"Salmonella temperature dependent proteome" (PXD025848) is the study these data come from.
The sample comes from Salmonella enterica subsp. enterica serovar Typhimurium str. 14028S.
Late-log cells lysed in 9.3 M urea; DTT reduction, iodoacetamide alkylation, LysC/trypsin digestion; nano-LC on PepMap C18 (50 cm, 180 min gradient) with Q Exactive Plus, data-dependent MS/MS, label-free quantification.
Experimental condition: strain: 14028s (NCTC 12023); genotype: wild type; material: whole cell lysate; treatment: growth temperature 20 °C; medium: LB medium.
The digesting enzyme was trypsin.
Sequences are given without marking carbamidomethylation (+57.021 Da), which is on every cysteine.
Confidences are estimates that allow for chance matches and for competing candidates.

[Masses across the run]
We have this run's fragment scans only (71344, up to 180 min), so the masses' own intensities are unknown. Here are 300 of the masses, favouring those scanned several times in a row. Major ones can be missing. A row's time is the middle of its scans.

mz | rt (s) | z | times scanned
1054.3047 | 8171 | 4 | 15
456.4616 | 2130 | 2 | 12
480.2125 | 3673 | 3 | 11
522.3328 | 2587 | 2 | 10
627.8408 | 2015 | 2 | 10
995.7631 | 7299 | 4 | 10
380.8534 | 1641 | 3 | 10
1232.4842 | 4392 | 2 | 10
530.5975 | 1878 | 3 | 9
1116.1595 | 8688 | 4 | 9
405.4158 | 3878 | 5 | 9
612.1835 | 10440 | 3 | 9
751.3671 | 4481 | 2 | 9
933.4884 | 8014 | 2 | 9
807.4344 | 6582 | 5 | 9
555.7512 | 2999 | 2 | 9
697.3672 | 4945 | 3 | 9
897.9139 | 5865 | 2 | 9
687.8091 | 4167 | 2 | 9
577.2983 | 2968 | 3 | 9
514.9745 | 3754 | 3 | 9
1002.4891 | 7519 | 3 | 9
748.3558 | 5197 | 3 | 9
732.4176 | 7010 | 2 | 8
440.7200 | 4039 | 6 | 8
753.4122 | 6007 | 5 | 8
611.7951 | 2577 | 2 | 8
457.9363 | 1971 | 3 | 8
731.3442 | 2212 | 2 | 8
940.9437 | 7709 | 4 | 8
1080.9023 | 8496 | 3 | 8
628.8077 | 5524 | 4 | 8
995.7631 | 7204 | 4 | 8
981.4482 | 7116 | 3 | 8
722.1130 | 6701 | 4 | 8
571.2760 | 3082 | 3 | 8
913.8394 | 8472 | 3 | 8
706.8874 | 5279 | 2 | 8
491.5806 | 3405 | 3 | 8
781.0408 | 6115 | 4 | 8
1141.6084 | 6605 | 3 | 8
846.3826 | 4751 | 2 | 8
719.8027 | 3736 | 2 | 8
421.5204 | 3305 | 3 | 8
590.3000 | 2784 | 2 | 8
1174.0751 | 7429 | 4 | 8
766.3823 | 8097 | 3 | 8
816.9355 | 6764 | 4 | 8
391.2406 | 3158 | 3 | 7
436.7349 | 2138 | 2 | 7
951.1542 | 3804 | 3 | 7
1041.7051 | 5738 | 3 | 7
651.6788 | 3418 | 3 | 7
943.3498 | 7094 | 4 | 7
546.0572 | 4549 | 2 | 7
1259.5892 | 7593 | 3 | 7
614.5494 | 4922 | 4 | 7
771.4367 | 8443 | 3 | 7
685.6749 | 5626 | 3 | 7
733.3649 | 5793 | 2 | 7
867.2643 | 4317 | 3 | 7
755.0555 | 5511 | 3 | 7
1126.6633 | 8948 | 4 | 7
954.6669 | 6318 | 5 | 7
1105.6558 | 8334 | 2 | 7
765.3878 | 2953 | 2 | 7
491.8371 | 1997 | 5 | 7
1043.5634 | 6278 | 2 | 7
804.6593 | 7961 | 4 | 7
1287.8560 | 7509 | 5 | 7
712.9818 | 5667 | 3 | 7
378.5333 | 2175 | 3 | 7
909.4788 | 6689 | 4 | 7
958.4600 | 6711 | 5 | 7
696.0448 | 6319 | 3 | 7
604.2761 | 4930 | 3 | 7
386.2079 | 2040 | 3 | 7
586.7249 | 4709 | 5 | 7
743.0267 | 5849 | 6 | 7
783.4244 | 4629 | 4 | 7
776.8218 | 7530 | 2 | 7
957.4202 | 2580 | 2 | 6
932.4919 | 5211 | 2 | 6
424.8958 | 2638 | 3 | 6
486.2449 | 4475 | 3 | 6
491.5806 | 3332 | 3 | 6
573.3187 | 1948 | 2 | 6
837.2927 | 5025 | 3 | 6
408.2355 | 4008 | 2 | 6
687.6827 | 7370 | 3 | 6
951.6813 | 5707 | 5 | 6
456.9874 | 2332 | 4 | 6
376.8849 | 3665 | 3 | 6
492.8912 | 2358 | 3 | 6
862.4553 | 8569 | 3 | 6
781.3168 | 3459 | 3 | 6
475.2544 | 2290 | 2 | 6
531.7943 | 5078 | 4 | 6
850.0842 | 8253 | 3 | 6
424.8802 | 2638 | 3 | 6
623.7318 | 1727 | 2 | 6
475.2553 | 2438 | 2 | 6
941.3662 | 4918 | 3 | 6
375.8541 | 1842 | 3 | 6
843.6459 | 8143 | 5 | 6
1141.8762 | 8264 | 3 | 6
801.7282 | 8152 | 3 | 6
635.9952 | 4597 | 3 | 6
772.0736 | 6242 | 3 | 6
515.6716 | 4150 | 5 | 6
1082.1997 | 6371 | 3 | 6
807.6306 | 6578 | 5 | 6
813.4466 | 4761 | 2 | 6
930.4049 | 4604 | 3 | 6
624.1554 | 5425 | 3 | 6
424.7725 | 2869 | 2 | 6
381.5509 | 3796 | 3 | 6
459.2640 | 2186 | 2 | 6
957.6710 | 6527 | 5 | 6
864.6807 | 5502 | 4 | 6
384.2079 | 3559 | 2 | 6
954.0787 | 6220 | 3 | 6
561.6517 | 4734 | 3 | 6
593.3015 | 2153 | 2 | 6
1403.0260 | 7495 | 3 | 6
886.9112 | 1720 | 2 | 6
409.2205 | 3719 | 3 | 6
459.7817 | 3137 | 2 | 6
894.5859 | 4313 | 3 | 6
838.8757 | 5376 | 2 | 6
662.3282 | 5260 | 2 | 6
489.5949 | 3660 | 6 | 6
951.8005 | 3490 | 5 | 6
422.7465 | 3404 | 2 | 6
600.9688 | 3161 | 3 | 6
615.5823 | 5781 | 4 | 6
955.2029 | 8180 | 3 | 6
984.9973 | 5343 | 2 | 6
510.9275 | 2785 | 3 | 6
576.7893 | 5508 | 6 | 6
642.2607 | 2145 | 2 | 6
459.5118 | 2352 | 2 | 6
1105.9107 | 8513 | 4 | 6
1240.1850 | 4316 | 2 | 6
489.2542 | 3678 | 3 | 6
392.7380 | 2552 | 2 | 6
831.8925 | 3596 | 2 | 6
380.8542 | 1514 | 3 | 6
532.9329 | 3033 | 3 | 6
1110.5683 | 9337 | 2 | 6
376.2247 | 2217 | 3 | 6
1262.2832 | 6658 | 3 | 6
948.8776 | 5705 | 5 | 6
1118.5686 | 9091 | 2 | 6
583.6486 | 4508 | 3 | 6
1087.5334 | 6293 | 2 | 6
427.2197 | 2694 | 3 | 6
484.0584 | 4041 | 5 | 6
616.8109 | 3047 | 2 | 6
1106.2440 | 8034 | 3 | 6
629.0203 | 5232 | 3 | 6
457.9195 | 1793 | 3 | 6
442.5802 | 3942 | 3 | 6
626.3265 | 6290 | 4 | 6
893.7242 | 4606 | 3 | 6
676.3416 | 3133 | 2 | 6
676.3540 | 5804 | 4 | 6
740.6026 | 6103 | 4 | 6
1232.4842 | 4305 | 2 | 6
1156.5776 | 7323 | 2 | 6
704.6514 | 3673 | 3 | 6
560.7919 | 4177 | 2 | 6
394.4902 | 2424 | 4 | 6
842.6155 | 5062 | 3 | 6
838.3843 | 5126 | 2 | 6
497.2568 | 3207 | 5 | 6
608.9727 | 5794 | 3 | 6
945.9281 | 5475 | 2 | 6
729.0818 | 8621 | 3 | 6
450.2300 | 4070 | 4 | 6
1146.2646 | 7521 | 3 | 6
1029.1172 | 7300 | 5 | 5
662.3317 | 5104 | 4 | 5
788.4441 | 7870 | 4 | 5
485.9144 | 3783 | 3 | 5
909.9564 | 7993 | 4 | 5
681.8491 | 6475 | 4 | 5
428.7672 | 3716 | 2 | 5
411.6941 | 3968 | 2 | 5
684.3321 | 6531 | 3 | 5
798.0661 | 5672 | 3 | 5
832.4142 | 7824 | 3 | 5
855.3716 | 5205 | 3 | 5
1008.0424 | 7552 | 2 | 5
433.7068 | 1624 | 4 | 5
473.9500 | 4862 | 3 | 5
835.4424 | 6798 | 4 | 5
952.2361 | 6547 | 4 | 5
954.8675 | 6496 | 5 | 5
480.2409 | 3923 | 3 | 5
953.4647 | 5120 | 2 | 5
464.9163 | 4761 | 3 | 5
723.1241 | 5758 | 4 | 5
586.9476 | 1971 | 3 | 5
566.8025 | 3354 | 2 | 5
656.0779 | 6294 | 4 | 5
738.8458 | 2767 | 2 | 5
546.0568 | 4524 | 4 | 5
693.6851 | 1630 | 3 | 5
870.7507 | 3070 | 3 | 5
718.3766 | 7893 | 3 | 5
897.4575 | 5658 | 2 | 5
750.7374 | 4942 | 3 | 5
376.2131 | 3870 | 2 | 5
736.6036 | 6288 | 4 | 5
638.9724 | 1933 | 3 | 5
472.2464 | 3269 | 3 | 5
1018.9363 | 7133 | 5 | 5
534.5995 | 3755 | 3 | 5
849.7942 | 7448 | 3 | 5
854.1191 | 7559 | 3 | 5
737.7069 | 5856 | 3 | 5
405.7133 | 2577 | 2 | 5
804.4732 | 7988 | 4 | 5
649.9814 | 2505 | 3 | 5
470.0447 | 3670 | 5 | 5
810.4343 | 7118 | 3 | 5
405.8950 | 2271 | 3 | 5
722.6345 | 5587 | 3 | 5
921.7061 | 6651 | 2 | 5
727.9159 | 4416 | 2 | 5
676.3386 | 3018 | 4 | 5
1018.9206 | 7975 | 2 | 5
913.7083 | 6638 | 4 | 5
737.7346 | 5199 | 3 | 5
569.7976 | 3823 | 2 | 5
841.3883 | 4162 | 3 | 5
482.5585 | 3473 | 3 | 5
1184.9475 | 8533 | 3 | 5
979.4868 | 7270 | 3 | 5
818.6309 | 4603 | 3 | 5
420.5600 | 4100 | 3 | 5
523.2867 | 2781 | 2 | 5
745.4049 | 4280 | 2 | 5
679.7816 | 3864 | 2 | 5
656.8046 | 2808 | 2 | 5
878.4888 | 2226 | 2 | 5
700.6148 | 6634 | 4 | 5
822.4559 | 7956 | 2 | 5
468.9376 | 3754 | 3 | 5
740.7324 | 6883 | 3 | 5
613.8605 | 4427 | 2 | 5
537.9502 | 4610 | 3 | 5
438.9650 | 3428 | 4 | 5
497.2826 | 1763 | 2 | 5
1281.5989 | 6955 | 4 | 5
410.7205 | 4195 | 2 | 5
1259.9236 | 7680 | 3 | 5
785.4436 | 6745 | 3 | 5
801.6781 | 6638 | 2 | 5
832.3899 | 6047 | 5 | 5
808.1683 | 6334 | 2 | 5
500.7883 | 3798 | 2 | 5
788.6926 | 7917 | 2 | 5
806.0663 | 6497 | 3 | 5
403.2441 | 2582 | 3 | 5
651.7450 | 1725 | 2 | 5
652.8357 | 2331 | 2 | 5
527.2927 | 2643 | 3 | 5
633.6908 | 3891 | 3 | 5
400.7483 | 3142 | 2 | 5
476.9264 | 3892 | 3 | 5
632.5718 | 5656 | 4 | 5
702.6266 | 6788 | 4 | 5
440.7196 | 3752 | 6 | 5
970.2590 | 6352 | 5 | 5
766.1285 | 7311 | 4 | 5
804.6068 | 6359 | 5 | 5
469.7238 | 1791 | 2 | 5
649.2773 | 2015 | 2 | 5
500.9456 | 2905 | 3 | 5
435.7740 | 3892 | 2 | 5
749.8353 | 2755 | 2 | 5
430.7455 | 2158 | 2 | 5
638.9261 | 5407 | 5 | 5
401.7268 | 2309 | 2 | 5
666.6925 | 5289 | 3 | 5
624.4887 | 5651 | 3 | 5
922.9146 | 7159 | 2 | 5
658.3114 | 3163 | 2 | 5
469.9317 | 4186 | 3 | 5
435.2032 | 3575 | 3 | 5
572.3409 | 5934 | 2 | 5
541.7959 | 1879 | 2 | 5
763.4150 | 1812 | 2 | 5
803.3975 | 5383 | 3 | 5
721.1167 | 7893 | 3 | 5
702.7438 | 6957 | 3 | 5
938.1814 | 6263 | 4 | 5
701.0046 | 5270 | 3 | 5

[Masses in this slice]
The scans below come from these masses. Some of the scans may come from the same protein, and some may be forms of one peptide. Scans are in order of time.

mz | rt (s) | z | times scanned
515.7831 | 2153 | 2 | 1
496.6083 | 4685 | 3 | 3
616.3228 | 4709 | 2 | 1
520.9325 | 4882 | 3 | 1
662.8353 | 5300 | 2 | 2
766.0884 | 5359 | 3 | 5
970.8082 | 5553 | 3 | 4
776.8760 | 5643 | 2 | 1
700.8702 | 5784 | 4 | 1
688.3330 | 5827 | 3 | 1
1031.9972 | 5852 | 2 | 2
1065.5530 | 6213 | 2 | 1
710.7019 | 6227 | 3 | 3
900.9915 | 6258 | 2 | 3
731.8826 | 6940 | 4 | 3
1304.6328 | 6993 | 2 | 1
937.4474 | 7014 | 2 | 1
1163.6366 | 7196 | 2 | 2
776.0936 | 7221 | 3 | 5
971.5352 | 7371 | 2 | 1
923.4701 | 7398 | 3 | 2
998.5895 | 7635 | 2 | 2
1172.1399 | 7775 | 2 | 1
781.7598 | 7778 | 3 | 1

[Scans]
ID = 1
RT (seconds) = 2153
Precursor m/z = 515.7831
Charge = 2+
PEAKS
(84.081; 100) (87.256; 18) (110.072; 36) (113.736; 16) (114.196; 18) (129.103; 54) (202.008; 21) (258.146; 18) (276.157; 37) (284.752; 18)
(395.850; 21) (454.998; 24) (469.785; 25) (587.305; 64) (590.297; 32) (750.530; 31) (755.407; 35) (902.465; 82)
Peak assignments:
- 276.157: y2
- 587.305: y5
- 902.465: y8
- 755.407: b7
- 129.103: y1-H2O
- 258.146: y2-H2O
- 84.081: imm K-NH3
ID: KPFAPVDEK
Confidence in the match: 90%

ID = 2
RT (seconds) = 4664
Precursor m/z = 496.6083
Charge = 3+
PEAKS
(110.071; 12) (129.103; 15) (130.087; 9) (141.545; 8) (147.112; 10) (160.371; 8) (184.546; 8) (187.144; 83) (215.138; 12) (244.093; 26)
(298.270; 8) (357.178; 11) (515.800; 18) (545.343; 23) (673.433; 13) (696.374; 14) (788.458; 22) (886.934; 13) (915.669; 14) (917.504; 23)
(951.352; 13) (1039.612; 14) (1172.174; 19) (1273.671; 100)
Peak assignments:
- 545.343: y5
- 673.433: y6
- 788.458: y7
- 917.504: y8
- 515.800: y9²⁺
- 1273.671: y11
- 215.138: b2
- 187.144: a2
- 244.093: internal DQ
- 357.178: internal LDQ
ID: TLDQLEDKGLISR
Confidence in the match: 99%

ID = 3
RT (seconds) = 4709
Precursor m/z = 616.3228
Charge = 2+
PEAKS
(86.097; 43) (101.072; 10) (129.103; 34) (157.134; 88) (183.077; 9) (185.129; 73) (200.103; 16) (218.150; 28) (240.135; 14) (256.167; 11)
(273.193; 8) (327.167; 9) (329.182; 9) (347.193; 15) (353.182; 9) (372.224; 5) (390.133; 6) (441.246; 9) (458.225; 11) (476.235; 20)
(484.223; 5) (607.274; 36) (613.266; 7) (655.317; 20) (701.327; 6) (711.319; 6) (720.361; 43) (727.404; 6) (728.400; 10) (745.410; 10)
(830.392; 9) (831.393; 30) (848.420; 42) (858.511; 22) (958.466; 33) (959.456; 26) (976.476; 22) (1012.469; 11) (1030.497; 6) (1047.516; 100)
Peak assignments:
- 218.150: y2
- 347.193: y3
- 476.235: y4
- 607.274: y5
- 720.361: y6
- 848.420: y7
- 976.476: y8
- 1047.516: y9
- 185.129: b2
- 256.167: b3
- 329.182: y3-H2O
- 458.225: y4-H2O
- 831.393: y7-NH3
- 958.466: y8-H2O
- 959.456: y8-NH3
- 1030.497: y9-NH3
- 157.134: a2
- 200.103: internal AQ
- 390.133: internal MEE
- 441.246: internal LAQQ
- 86.097: imm L/I
- 101.072: imm Q
ID: ALAQQLMEEKA
Confidence in the match: 99%

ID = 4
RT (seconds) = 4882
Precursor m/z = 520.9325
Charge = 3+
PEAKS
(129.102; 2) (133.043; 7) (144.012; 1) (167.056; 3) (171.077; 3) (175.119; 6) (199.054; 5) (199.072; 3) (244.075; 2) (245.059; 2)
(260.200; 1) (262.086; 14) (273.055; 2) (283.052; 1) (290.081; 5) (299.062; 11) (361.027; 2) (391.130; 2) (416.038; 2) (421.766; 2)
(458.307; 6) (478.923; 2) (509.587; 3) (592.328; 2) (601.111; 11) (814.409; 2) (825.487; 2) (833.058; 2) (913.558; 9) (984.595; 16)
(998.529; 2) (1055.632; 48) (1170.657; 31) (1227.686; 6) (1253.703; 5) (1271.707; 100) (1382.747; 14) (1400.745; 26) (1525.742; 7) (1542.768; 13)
Peak assignments:
- 175.119: y1
- 458.307: y4
- 421.766: y7²⁺
- 913.558: y8
- 984.595: y9
- 1055.632: y10
- 1170.657: y11
- 1271.707: y12
- 1400.745: y13
- 290.081: b2
- 391.130: b3
- 825.487: y7-NH3
- 1253.703: y12-H2O
- 1382.747: y13-H2O
- 133.043: a1
- 262.086: a2
ID: CETDAAAIRDALVR
Confidence in the match: 99%

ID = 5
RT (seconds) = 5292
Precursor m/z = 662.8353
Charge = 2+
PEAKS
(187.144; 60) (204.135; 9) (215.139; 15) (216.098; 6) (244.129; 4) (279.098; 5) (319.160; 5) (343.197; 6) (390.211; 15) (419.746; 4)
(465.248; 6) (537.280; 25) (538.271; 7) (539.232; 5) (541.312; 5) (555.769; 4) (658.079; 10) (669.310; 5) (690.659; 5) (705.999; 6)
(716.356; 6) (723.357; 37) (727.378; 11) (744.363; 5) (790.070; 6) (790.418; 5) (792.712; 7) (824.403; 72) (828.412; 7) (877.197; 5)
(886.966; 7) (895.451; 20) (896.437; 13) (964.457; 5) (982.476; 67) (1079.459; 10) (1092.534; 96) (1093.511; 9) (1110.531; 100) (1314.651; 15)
Peak assignments:
- 390.211: y4
- 537.280: y5
- 723.357: y6
- 824.403: y7
- 895.451: y8
- 982.476: y9
- 1110.531: y10
- 555.769: y10²⁺
- 215.139: b2
- 343.197: b3
- 964.457: y9-H2O
- 1092.534: y10-H2O
- 187.144: a2
- 216.098: internal QS
ID: TIQSATWFSAGR
Confidence in the match: 99%

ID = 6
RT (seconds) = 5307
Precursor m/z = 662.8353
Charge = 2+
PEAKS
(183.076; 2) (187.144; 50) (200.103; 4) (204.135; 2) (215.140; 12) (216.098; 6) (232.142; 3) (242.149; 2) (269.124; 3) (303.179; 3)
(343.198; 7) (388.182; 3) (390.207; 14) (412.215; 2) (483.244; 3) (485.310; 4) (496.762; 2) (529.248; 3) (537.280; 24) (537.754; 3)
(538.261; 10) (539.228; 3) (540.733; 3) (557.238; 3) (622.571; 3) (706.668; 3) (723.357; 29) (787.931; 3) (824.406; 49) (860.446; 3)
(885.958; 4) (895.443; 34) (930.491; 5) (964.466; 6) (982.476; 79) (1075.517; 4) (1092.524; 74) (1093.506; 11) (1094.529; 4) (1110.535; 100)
Same precursor as scan 5 and at about the same time. Recurring here: that scan's b3, y4, y5, y6, y7, y8, y9 and y10.
Peak assignments:
- 232.142: y2
- 303.179: y3
- 390.207: y4
- 537.280: y5
- 723.357: y6
- 824.406: y7
- 895.443: y8
- 982.476: y9
- 1110.535: y10
- 215.140: b2
- 343.198: b3
- 964.466: y9-H2O
- 1092.524: y10-H2O
- 1093.506: y10-NH3
- 1075.517: b10-H2O
- 187.144: a2
- 216.098: internal QS
- 242.149: internal IQ
- 388.182: internal QSAT
ID: TIQSATWFSAGR
Confidence in the match: 99%

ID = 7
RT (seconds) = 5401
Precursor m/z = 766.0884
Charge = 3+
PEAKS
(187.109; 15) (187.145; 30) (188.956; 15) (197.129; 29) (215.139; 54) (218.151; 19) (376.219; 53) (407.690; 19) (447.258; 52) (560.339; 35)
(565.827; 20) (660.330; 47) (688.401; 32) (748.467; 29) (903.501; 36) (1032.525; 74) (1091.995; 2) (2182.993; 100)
Peak assignments:
- 218.151: y2
- 376.219: y4
- 447.258: y5
- 560.339: y6
- 688.401: y7
- 903.501: y9
- 1032.525: y10
- 215.139: b2
- 748.467: b7
- 197.129: b2-H2O
- 187.145: a2
- 187.109: internal VS
ID: ITLIAHVGTVSTAESQQLASAAK
Confidence in the match: 90%

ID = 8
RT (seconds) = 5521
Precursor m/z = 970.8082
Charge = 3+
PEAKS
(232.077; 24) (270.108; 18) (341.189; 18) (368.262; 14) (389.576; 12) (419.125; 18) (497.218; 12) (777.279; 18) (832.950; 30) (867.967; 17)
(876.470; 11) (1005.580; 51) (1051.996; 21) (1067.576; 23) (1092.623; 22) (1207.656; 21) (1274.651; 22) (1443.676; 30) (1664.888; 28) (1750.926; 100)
Peak assignments:
- 341.189: y3
- 1005.580: y10
- 1092.623: y11
- 1750.926: y17
- 1067.576: y21²⁺
- 232.077: b2
- 777.279: b7
- 419.125: internal CEE
ID: ACEESAEGQVVSPVNFNSPGQVVIAGHK
Confidence in the match: 60%

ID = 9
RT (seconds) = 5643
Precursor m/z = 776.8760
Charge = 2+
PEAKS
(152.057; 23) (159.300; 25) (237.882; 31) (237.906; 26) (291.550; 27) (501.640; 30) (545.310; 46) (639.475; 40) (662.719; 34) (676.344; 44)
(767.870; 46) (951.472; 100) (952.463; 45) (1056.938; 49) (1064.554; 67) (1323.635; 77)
Peak assignments:
- 545.310: y4
- 676.344: y5
- 951.472: y7
- 1064.554: y8
- 1323.635: y11
- 767.870: parent-H2O²⁺
ID: QTSGDLFQMEQIR
Confidence in the match: 90%

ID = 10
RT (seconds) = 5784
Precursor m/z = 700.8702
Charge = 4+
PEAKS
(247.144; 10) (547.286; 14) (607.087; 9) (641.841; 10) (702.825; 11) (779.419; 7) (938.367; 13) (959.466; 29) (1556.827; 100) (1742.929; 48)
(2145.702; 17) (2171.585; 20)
Peak assignments:
- 1556.827: y13
- 1742.929: y15
- 959.466: b8
ID: TVLHYMDVVSVPLCRKPFAPVDEK
Confidence in the match: 60%

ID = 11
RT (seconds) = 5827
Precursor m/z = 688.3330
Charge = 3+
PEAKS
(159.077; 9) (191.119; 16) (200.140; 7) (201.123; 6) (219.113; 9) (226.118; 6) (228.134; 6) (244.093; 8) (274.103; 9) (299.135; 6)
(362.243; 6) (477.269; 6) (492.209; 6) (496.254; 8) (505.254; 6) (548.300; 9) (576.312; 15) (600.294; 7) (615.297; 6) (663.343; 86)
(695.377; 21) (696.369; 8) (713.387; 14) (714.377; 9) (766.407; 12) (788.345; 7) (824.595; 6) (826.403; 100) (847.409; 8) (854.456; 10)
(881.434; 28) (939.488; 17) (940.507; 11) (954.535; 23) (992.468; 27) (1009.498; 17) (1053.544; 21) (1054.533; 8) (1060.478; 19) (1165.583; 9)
Peak assignments:
- 576.312: y5
- 663.343: y6
- 826.403: y7
- 939.488: y8
- 1053.544: y9
- 219.113: b2
- 492.209: b5
- 847.409: b8
- 600.294: y10-NH3²⁺
- 191.119: a2
- 159.077: internal SA
- 200.140: internal NL-CO
- 201.123: internal TV
- 228.134: internal NL
- 274.103: internal SAD
ID: AFSADIQNYNLYSSNTVR
Confidence in the match: 90%
Further peaks fit a co-eluting peptide: LDKDQLIAGVQDAFADKSK [z=3] - y3 362.243, y4 477.269, y6 695.377, b6 713.387, y7 766.407, y8 881.434, y9 1009.498, y11 1165.583

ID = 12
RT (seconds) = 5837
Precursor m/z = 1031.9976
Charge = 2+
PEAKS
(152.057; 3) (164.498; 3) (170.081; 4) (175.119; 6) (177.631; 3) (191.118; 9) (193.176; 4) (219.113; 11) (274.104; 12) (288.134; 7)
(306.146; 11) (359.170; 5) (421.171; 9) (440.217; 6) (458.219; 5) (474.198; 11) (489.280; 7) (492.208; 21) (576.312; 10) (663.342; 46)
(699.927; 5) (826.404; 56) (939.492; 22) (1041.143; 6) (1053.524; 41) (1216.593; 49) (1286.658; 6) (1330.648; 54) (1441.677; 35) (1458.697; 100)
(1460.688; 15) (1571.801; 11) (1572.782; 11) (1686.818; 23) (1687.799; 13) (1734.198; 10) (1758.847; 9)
The same neutral mass as scan 11, at another charge and at about the same time. Shared peaks include that scan's b2, b5, y5, y6, y7, y8 and y9.
Peak assignments:
- 175.119: y1
- 489.280: y4
- 576.312: y5
- 663.342: y6
- 826.404: y7
- 939.492: y8
- 1053.524: y9
- 1216.593: y10
- 1330.648: y11
- 1458.697: y12
- 1571.801: y13
- 1686.818: y14
- 219.113: b2
- 306.146: b3
- 492.208: b5
- 1441.677: y12-NH3
- 288.134: b3-H2O
- 359.170: b4-H2O
- 474.198: b5-H2O
- 191.118: a2
- 274.104: internal SAD
- 421.171: internal FSAD
ID: AFSADIQNYNLYSSNTVR
Confidence in the match: 99%

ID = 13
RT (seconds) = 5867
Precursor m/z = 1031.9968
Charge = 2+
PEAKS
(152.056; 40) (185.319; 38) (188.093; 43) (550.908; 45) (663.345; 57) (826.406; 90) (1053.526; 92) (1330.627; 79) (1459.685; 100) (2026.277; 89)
Same precursor as scan 12. Recurring here: that scan's y6, y7, y9 and y11.
Peak assignments:
- 663.345: y6
- 826.406: y7
- 1053.526: y9
- 1330.627: y11
ID: AFSADIQNYNLYSSNTVR
Confidence in the match: 60%

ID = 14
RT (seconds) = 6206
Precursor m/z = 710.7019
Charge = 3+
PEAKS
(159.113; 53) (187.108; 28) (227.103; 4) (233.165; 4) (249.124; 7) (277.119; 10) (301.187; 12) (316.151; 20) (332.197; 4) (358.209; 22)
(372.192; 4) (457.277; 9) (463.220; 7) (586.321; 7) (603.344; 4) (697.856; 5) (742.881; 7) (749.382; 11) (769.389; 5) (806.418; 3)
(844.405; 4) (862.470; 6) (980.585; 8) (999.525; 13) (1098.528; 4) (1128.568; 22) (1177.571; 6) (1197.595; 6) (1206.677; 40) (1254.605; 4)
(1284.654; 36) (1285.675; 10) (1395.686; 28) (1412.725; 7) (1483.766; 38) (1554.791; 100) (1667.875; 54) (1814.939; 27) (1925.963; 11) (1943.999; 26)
Peak assignments:
- 301.187: y3
- 358.209: y4
- 457.277: y5
- 586.321: y6
- 749.382: y7
- 862.470: y8
- 999.525: y9
- 1128.568: y10
- 1284.654: y12
- 1412.725: y13
- 1483.766: y14
- 1554.791: y15
- 1667.875: y16
- 1814.939: y17
- 1943.999: y18
- 187.108: b2
- 316.151: b3
- 463.220: b4
- 1395.686: y13-NH3
- 697.856: y13-H2O²⁺
- 769.389: y15-NH3²⁺
- 1925.963: y18-H2O
- 159.113: a2
- 249.124: internal EF-CO
- 277.119: internal EF
- 332.197: internal FIA
ID: SVEFIAAQGVEHLYEVGPGK
Confidence in the match: 99%

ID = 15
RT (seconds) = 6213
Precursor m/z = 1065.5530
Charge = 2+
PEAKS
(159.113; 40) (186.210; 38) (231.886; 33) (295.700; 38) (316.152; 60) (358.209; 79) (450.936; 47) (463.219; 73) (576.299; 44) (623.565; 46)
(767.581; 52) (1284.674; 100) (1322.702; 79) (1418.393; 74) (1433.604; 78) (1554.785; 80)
Same neutral mass as scan 14, at another charge and at about the same time. Shared peaks include that scan's b3, b4, y4, y12 and y15.
Peak assignments:
- 358.209: y4
- 1284.674: y12
- 1554.785: y15
- 316.152: b3
- 463.219: b4
- 576.299: b5
- 159.113: a2
ID: SVEFIAAQGVEHLYEVGPGK
Confidence in the match: 90%

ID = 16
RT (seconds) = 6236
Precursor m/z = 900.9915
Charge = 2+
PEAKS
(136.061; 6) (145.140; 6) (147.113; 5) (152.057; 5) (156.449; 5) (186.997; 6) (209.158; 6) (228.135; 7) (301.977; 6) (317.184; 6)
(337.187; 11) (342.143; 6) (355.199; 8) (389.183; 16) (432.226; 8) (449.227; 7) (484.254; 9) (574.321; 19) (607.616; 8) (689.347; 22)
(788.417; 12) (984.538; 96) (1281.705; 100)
Peak assignments:
- 147.113: y1
- 574.321: y5
- 689.347: y6
- 788.417: y7
- 984.538: y9
- 1281.705: y12
- 484.254: y9-NH3²⁺
ID: ITFSAPTVPVVN(+0.98)NVDVK
Confidence in the match: 85%

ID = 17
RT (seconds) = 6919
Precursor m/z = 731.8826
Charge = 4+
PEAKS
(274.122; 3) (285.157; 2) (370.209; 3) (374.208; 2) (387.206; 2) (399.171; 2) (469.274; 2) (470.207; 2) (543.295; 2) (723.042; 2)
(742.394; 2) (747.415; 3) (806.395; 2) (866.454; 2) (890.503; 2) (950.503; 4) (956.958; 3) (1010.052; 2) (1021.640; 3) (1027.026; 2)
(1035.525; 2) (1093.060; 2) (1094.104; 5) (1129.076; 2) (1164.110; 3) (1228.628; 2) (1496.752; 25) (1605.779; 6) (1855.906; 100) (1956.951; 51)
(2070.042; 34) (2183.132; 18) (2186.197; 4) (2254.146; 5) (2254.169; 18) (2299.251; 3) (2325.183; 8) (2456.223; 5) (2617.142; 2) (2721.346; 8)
Peak assignments:
- 747.415: y6
- 374.208: y6²⁺
- 1496.752: y12
- 806.395: y13²⁺
- 1855.906: y15
- 1956.951: y16
- 2070.042: y17
- 1035.525: y17²⁺
- 2183.132: y18
- 2254.146: y19
- 2325.183: y20
- 2456.223: y21
- 1228.628: y21²⁺
- 370.209: b4
- 469.274: b5
- 742.394: b8
- 543.295: y9-H2O²⁺
- 1027.026: y17-NH3²⁺
- 274.122: internal MAA
- 285.157: internal QGV
- 387.206: internal MAAL
ID: ALQGVMAALLTPFDHQQQLDSESLRR
Confidence in the match: 90%

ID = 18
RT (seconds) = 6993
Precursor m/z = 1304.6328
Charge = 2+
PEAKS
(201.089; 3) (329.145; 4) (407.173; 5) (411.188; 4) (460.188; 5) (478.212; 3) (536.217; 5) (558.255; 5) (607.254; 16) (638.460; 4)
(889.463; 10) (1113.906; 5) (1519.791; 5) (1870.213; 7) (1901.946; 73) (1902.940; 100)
Peak assignments:
- 889.463: y9
- 1902.940: y20
- 407.173: b3
- 536.217: b4
- 607.254: b5
- 329.145: internal QEA
- 460.188: internal MQEA
ID: FMQEAVPEGTGGMSAIIGLDDASIAK
Confidence in the match: 60%

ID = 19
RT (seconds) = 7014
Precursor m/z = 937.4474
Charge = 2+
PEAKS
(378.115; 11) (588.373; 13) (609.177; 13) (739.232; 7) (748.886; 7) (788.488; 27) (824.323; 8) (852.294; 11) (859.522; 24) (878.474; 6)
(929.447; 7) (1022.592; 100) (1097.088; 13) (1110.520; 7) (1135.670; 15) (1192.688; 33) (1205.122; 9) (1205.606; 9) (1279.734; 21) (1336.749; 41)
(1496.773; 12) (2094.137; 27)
Peak assignments:
- 588.373: y5
- 788.488: y7
- 859.522: y8
- 1022.592: y9
- 1135.670: y10
- 1192.688: y11
- 1279.734: y12
- 1336.749: y13
- 1496.773: y14
- 748.886: y14²⁺
- 378.115: b3
- 739.232: b7
- 852.294: b8
ID: MMDCGSGIYASINTLLK
Confidence in the match: 99%

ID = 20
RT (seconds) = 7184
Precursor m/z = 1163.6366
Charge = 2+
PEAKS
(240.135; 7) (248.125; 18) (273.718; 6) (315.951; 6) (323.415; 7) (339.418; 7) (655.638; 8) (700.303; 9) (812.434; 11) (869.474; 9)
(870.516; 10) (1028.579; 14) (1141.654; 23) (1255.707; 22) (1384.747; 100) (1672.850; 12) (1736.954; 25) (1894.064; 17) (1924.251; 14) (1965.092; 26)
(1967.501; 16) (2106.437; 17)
Peak assignments:
- 248.125: y2
- 870.516: b8
- 1028.579: b10
- 1141.654: b11
- 1255.707: b12
- 1384.747: b13
- 812.434: b16²⁺
- 1736.954: b17
- 240.135: internal PAA
ID: RIVDTLTASALNEPAALSAALTQ
Confidence in the match: 90%

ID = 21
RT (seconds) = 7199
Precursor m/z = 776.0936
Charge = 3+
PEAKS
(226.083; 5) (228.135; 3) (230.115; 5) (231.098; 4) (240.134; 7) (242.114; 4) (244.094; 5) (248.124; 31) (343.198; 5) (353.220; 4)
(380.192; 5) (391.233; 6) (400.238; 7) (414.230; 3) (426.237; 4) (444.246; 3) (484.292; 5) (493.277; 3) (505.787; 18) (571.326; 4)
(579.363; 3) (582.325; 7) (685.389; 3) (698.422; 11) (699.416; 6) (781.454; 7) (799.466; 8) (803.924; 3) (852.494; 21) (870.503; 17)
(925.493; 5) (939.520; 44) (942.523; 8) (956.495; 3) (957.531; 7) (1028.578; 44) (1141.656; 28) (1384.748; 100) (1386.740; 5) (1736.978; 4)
Same neutral mass as scan 20, at another charge and at about the same time. Shared peaks include scan 20's b8, b10, b11, b13, b17 and y2.
Peak assignments:
- 248.124: y2
- 942.523: y10
- 484.292: b4
- 698.422: b6
- 799.466: b7
- 400.238: b7²⁺
- 870.503: b8
- 957.531: b9
- 1028.578: b10
- 1141.656: b11
- 571.326: b11²⁺
- 1384.748: b13
- 1736.978: b17
- 230.115: y2-H2O
- 231.098: y2-NH3
- 343.198: y3-H2O
- 414.230: y4-H2O
- 685.389: y7-H2O
- 925.493: y10-NH3
- 781.454: b7-H2O
- 391.233: b7-H2O²⁺
- 852.494: b8-H2O
- 939.520: b9-H2O
- 505.787: b10-H2O²⁺
- 803.924: b16-NH3²⁺
- 226.083: internal NE-H2O
- 228.135: internal LN
- 240.134: internal PAA
- 244.094: internal NE
- 353.220: internal PAAL
ID: RIVDTLTASALNEPAALSAALTQ
Confidence in the match: 90%

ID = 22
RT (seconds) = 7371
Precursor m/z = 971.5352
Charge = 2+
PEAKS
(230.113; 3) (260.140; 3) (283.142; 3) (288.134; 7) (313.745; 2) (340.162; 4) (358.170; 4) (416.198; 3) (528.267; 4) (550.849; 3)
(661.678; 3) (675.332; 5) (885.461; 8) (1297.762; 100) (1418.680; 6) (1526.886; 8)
Peak assignments:
- 1297.762: y12
- 1526.886: y14
- 288.134: b2
- 416.198: b3
- 260.140: a2
- 230.113: internal QT
- 340.162: internal QTQ-H2O
- 358.170: internal QTQ
ID: TWQTQPALLTASVALWR
Confidence in the match: 60%

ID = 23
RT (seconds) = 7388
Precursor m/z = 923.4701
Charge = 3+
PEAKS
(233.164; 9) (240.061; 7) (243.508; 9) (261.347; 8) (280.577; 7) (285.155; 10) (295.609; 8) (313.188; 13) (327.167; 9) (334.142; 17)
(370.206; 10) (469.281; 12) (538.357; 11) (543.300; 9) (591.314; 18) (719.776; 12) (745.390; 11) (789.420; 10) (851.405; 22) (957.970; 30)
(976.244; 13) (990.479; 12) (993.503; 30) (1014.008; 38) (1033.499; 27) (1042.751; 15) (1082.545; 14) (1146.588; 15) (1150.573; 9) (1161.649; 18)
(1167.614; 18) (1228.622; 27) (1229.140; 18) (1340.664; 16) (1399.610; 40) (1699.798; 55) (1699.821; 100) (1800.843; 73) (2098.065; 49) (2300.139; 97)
Against scan 17, this peptide measures about 156.11 Da lighter. Recurring here: that scan's b4 and b5. Shifted by that mass: that scan's y6 to 591.314 (y5 here), y12 to 1340.664 (y11 here), y15 to 1699.798 (y14 here), y16 to 1800.843 (y15 here), y19 to 2098.065 (y18 here).
Peak assignments:
- 591.314: y5
- 1340.664: y11
- 1699.798: y14
- 1800.843: y15
- 1014.008: y17²⁺
- 2098.065: y18
- 2300.139: y20
- 1150.573: y20²⁺
- 1228.622: y22²⁺
- 313.188: b3
- 370.206: b4
- 469.281: b5
- 285.155: internal QGV
ID: ALQGVMAALLTPFDHQQQLDSESLR
Confidence in the match: 90%

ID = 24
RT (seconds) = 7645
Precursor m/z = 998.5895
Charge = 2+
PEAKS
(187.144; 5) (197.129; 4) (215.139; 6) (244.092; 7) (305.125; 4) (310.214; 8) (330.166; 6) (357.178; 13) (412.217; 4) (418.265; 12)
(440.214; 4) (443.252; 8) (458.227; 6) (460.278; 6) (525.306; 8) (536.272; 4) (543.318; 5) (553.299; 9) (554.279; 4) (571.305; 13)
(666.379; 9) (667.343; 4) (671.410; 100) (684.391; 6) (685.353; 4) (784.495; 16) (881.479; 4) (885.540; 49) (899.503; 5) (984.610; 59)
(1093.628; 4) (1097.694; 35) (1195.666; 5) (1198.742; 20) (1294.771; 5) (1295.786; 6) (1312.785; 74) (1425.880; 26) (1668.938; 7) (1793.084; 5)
Peak assignments:
- 418.265: y4
- 671.410: y7
- 784.495: y8
- 885.540: y9
- 984.610: y10
- 1097.694: y11
- 1198.742: y12
- 1312.785: y13
- 1425.880: y14
- 1668.938: y16
- 215.139: b2
- 443.252: b4
- 571.305: b5
- 684.391: b6
- 1294.771: y13-H2O
- 197.129: b2-H2O
- 310.214: b3-H2O
- 553.299: b5-H2O
- 554.279: b5-NH3
- 666.379: b6-H2O
- 881.479: b8-H2O
- 1093.628: b10-H2O
- 1195.666: b11-NH3
- 187.144: a2
- 543.318: a5
- 244.092: internal DQ
- 330.166: internal TLD
- 357.178: internal LDQ
- 412.217: internal PGVSA
- 458.227: internal TLDQ
- 525.306: internal PGVSAL
ID: LTLDQINTLVTLPGVSALK
Confidence in the match: 99%

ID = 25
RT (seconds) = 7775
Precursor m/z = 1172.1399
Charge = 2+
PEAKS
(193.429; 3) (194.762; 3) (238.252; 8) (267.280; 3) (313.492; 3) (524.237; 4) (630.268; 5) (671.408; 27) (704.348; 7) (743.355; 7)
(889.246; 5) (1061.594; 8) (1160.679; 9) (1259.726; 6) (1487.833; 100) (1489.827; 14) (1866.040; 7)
Peak assignments:
- 671.408: y7
- 1061.594: y10
- 1160.679: y11
- 1259.726: y12
- 1487.833: y14
- 743.355: b8
ID: AIIDSADGLPMVVYNIPALSGVK
Confidence in the match: 90%

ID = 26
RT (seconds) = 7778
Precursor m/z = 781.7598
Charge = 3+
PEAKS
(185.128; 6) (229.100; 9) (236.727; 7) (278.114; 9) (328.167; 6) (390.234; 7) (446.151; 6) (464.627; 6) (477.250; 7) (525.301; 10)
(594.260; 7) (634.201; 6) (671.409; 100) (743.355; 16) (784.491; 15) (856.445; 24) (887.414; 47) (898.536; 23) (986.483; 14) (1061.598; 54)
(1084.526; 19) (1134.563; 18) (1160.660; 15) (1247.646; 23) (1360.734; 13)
Same neutral mass as scan 25, at another charge and at about the same time. Shared peaks include scan 25's b8, y7, y10 and y11.
Peak assignments:
- 390.234: y4
- 671.409: y7
- 784.491: y8
- 898.536: y9
- 1061.598: y10
- 1160.660: y11
- 185.128: b2
- 743.355: b8
- 856.445: b9
- 1084.526: b11
- 229.100: internal PM
- 278.114: internal YN
- 328.167: internal PMV
- 525.301: internal PALSGV
ID: AIIDSADGLPMVVYNIPALSGVK
Confidence in the match: 90%

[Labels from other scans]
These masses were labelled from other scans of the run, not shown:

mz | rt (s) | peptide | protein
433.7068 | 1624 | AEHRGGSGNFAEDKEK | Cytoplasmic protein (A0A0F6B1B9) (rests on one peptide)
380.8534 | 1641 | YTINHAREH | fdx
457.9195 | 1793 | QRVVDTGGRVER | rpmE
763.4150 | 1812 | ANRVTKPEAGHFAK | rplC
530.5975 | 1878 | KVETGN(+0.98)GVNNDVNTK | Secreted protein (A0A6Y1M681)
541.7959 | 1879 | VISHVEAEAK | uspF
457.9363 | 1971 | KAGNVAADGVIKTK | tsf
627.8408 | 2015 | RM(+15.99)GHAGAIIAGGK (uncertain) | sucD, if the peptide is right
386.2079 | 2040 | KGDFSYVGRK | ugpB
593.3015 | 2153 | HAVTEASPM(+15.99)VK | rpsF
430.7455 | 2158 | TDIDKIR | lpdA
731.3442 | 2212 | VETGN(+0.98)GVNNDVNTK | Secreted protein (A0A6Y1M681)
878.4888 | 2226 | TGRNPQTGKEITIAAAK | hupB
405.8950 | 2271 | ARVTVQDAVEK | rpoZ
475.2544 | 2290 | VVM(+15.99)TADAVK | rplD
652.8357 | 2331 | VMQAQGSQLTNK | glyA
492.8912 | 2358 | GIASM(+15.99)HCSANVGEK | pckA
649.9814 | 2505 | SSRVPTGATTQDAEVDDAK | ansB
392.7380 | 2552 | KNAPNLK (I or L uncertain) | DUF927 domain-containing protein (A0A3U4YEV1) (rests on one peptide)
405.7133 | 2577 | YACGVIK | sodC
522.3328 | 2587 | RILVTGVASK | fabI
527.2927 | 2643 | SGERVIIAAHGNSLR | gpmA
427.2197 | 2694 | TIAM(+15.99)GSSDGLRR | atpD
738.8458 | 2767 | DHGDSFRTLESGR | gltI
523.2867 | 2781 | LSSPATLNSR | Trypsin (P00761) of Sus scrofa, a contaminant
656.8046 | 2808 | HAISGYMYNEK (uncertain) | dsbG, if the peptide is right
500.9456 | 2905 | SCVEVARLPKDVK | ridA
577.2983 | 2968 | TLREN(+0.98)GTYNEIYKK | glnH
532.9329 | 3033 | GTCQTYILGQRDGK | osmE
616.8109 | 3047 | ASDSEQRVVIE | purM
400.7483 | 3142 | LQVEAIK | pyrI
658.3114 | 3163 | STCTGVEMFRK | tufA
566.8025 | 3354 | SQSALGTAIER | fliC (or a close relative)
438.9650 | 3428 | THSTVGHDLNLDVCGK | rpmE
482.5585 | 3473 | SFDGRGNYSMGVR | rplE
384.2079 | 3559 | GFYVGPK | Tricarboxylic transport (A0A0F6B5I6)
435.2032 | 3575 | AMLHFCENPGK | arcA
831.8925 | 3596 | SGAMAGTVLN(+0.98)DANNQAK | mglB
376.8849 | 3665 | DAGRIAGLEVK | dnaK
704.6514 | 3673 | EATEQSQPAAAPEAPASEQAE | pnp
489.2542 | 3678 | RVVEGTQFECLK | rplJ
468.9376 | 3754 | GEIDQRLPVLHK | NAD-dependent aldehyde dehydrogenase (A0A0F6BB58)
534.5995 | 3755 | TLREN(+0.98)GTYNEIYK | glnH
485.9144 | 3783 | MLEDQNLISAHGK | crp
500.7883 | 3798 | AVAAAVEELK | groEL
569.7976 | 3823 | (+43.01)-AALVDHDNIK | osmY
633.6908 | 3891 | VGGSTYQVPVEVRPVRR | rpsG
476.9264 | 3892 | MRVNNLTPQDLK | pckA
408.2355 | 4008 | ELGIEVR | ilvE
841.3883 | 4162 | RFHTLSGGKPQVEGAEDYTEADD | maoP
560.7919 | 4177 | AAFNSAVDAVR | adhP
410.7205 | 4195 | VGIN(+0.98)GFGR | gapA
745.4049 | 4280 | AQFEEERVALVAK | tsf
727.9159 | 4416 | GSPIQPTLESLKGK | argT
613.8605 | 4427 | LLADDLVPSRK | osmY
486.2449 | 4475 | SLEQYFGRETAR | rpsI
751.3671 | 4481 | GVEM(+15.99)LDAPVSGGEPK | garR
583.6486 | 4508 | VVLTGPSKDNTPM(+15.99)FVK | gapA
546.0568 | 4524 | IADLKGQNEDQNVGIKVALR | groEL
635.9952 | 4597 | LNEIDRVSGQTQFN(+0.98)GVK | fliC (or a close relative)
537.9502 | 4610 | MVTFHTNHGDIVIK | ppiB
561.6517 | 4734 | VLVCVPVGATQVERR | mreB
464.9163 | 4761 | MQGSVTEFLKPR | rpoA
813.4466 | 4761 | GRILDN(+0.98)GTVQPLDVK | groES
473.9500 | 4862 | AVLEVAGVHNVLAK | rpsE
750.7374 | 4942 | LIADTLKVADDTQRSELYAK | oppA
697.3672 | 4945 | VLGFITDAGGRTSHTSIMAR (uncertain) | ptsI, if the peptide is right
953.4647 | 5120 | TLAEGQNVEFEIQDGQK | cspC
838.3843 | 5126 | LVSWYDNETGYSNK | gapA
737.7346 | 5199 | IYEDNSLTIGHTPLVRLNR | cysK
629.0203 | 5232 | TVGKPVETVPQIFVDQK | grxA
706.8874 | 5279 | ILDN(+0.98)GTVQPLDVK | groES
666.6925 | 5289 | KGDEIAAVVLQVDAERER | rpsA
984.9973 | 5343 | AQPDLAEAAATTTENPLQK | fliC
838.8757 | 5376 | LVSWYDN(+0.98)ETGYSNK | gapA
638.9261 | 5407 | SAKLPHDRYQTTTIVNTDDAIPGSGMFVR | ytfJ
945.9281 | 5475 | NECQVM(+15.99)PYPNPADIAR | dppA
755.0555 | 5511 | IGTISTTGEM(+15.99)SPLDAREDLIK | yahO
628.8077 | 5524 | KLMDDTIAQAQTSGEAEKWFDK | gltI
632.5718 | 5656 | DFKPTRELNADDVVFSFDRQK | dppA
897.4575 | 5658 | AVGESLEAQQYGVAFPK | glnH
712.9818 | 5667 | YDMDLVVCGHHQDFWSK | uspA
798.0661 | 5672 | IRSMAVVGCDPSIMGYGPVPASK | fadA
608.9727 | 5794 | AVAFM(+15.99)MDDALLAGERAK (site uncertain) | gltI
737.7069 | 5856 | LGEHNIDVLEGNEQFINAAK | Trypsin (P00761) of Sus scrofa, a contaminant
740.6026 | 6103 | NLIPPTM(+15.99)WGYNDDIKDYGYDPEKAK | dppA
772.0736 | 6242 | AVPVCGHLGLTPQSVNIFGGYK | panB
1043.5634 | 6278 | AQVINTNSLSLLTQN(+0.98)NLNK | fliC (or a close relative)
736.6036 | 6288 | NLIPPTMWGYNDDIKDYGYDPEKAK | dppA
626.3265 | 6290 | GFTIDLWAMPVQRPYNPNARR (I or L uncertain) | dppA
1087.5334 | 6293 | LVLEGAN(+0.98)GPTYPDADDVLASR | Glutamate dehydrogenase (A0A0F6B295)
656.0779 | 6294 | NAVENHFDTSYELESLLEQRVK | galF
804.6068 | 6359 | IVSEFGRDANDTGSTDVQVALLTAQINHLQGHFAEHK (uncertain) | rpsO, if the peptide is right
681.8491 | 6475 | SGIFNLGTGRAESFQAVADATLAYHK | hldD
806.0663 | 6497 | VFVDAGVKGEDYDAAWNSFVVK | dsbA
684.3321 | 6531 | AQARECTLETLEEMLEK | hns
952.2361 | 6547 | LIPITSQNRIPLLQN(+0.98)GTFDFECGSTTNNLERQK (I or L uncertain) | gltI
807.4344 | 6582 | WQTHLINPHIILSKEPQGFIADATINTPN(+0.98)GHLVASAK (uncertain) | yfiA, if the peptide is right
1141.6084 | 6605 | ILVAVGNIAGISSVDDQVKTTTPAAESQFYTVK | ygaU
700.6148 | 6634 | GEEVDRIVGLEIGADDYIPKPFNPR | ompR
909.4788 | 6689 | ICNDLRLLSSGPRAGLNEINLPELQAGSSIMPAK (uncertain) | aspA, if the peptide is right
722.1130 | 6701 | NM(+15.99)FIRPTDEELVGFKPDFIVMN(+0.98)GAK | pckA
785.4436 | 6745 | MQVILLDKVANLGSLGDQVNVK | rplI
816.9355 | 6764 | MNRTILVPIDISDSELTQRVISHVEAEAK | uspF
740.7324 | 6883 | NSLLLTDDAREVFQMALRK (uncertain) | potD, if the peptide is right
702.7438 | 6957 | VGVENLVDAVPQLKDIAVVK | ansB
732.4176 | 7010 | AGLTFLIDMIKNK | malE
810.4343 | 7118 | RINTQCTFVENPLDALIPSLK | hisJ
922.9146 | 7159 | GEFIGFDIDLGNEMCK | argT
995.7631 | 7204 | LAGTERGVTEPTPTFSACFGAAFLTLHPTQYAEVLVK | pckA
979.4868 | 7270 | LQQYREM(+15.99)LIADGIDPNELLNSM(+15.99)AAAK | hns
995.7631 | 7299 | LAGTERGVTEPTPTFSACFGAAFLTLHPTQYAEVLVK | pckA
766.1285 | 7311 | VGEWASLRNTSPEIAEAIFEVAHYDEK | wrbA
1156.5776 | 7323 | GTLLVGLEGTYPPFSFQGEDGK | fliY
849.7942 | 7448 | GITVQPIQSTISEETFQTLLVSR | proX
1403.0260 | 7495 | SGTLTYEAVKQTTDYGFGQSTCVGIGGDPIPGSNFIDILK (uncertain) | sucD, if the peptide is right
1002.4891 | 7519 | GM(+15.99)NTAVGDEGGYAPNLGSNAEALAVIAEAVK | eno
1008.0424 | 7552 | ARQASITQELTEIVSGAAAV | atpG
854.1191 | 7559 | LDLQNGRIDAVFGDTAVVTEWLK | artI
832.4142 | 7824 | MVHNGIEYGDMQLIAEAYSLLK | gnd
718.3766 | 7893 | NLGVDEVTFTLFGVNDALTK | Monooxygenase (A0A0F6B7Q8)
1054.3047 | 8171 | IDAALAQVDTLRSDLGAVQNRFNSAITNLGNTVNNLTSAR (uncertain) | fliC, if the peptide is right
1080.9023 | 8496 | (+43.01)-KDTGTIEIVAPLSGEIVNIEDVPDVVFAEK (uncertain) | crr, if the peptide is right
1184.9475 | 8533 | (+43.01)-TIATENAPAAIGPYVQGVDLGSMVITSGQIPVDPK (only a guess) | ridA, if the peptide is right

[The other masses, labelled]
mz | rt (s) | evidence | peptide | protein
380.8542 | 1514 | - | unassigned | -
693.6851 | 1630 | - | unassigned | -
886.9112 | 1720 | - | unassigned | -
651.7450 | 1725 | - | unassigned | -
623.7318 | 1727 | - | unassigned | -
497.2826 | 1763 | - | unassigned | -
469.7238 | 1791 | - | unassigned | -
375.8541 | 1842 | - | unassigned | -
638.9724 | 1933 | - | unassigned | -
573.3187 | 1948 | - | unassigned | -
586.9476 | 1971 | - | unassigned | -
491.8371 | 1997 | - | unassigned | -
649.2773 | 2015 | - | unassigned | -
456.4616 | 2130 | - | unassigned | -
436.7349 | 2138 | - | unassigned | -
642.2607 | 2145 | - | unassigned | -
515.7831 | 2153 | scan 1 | KPFAPVDEK | nanA
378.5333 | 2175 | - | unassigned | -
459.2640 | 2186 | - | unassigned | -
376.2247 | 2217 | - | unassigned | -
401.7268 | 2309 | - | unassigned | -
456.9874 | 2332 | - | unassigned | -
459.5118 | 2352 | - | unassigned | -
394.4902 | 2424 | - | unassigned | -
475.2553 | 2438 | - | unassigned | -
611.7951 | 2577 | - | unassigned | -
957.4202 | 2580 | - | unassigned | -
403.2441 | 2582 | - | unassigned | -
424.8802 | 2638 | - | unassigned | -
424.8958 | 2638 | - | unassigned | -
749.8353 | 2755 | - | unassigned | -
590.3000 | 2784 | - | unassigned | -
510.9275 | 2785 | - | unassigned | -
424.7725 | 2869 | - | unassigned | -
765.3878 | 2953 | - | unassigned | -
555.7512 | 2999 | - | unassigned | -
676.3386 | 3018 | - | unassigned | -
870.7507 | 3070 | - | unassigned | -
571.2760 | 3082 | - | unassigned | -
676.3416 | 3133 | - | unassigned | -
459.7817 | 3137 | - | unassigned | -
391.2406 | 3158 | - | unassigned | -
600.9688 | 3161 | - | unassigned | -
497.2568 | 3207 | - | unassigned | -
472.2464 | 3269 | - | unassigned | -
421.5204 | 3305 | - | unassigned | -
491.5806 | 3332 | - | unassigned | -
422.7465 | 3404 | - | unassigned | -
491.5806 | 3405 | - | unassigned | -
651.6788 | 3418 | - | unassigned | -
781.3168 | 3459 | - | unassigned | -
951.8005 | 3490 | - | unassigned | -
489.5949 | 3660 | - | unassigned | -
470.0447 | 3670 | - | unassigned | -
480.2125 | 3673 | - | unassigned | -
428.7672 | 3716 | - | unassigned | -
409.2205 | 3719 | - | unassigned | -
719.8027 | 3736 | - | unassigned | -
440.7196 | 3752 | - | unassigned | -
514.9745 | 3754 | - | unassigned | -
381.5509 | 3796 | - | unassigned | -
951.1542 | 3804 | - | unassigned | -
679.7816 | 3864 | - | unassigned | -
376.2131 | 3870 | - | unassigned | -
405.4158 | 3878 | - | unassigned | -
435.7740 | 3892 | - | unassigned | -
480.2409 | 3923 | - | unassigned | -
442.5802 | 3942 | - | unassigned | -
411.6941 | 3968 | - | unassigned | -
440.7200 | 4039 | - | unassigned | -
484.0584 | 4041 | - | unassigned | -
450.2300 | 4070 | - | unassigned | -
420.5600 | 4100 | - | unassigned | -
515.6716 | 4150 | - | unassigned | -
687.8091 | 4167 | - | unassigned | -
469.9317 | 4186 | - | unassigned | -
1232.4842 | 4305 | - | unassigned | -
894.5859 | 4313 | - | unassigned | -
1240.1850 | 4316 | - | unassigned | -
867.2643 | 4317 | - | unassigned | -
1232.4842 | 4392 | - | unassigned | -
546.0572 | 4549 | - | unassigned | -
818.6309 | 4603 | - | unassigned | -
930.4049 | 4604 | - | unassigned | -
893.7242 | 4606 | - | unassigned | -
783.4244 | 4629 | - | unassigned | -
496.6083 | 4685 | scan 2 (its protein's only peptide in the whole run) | TLDQLEDKGLISR | slyA (rests on one peptide)
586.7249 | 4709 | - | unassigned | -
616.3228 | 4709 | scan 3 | ALAQQLMEEKA | nanA
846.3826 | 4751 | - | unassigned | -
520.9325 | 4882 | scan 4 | CETDAAAIRDALVR | fabD
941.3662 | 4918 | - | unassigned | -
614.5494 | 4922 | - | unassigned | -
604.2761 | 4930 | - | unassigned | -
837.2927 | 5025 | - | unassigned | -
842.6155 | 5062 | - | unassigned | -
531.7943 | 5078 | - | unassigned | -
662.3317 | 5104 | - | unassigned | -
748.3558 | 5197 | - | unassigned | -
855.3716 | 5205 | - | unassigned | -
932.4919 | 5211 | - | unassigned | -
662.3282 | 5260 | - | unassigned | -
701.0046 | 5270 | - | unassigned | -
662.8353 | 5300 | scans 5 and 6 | TIQSATWFSAGR | ais
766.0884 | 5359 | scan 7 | ITLIAHVGTVSTAESQQLASAAK | nanA
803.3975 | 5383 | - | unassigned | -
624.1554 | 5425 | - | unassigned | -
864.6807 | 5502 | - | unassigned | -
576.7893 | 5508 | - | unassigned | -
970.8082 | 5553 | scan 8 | ACEESAEGQVVSPVNFNSPGQVVIAGHK (uncertain) | fabD, if the peptide is right
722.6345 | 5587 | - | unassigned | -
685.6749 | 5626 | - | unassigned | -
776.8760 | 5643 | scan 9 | QTSGDLFQMEQIR | nanA
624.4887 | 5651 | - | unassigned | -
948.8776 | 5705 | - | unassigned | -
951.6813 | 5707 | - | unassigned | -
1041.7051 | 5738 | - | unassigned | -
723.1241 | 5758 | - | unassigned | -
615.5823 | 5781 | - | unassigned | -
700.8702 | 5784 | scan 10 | TVLHYMDVVSVPLCRKPFAPVDEK (uncertain) | nanA, if the peptide is right
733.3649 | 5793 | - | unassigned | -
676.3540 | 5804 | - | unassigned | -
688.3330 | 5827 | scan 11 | AFSADIQNYNLYSSNTVR | ais
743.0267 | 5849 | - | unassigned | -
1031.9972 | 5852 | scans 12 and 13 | AFSADIQNYNLYSSNTVR | ais
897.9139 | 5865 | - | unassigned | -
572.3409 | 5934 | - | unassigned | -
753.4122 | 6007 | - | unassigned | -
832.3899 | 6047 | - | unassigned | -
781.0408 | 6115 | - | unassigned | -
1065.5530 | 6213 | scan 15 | SVEFIAAQGVEHLYEVGPGK | fabD
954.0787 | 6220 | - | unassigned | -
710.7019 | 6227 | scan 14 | SVEFIAAQGVEHLYEVGPGK | fabD
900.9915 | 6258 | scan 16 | ITFSAPTVPVVN(+0.98)NVDVK | fabD
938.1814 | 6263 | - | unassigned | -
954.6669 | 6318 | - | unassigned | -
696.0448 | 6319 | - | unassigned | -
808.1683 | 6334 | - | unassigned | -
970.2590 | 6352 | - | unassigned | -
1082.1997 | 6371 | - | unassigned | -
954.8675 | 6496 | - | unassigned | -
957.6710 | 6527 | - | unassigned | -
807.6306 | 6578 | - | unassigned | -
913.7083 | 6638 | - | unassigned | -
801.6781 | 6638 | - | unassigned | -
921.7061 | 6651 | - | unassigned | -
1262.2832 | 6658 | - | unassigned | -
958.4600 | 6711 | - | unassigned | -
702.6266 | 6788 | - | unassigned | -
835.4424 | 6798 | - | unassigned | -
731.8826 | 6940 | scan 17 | ALQGVMAALLTPFDHQQQLDSESLRR | nanA
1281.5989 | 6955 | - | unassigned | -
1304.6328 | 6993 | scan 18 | FMQEAVPEGTGGMSAIIGLDDASIAK (uncertain) | fabD, if the peptide is right
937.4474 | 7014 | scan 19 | MMDCGSGIYASINTLLK | ais
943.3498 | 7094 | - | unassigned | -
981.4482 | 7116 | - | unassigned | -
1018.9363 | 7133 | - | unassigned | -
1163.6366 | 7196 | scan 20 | RIVDTLTASALNEPAALSAALTQ | fabD
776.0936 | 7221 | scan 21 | RIVDTLTASALNEPAALSAALTQ | fabD
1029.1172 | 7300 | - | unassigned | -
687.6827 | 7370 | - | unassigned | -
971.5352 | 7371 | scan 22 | TWQTQPALLTASVALWR (uncertain) | fabD, if the peptide is right
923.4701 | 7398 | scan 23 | ALQGVMAALLTPFDHQQQLDSESLR | nanA
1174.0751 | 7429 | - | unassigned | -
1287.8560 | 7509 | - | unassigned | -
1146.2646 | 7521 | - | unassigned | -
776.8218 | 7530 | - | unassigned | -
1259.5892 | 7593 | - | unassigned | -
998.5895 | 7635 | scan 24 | LTLDQINTLVTLPGVSALK | nanA
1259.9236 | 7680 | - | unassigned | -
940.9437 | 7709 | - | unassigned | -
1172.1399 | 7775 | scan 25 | AIIDSADGLPMVVYNIPALSGVK | nanA
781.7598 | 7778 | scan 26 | AIIDSADGLPMVVYNIPALSGVK | nanA
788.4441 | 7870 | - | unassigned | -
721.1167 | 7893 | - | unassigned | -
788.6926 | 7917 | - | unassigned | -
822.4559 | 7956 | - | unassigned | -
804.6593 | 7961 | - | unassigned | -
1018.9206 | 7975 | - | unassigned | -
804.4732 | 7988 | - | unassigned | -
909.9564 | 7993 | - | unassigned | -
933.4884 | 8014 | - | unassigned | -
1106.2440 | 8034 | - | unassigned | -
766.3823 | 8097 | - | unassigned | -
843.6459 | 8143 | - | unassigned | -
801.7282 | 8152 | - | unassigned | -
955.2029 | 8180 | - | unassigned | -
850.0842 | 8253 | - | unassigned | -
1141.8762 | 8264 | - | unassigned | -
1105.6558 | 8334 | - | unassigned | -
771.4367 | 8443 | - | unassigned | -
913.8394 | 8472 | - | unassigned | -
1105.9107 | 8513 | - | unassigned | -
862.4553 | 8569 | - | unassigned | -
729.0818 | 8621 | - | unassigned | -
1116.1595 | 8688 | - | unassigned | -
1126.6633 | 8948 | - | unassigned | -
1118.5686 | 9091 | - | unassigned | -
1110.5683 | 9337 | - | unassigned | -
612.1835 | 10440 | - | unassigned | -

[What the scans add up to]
- Scans 1, 3, 7, 9, 17, 23, 24, 25 and 26: 8 peptides of N-acetylneuraminate lyase (nanA, Q8ZLQ6). These scans cover residues 4-29, 74-96, 124-178, 272-280 and 287-297 of its 297 residues. Scan 10 may belong here too.
- Scans 4, 14, 15, 16, 20 and 21: 4 peptides of Malonyl CoA-acyl carrier protein transacylase (fabD, O85140). These scans cover residues 219-249, 260-279 and 287-309 of its 309 residues. Scans 8, 18 and 22 may belong here too.
- Scans 5, 6, 11, 12 and 19: 3 peptides of Lipopolysaccharide core heptose(II)-phosphate phosphatase (ais, Q8ZNF4). These scans cover residues 94-123 and 131-147 of its 201 residues. Scan 13 may belong here too.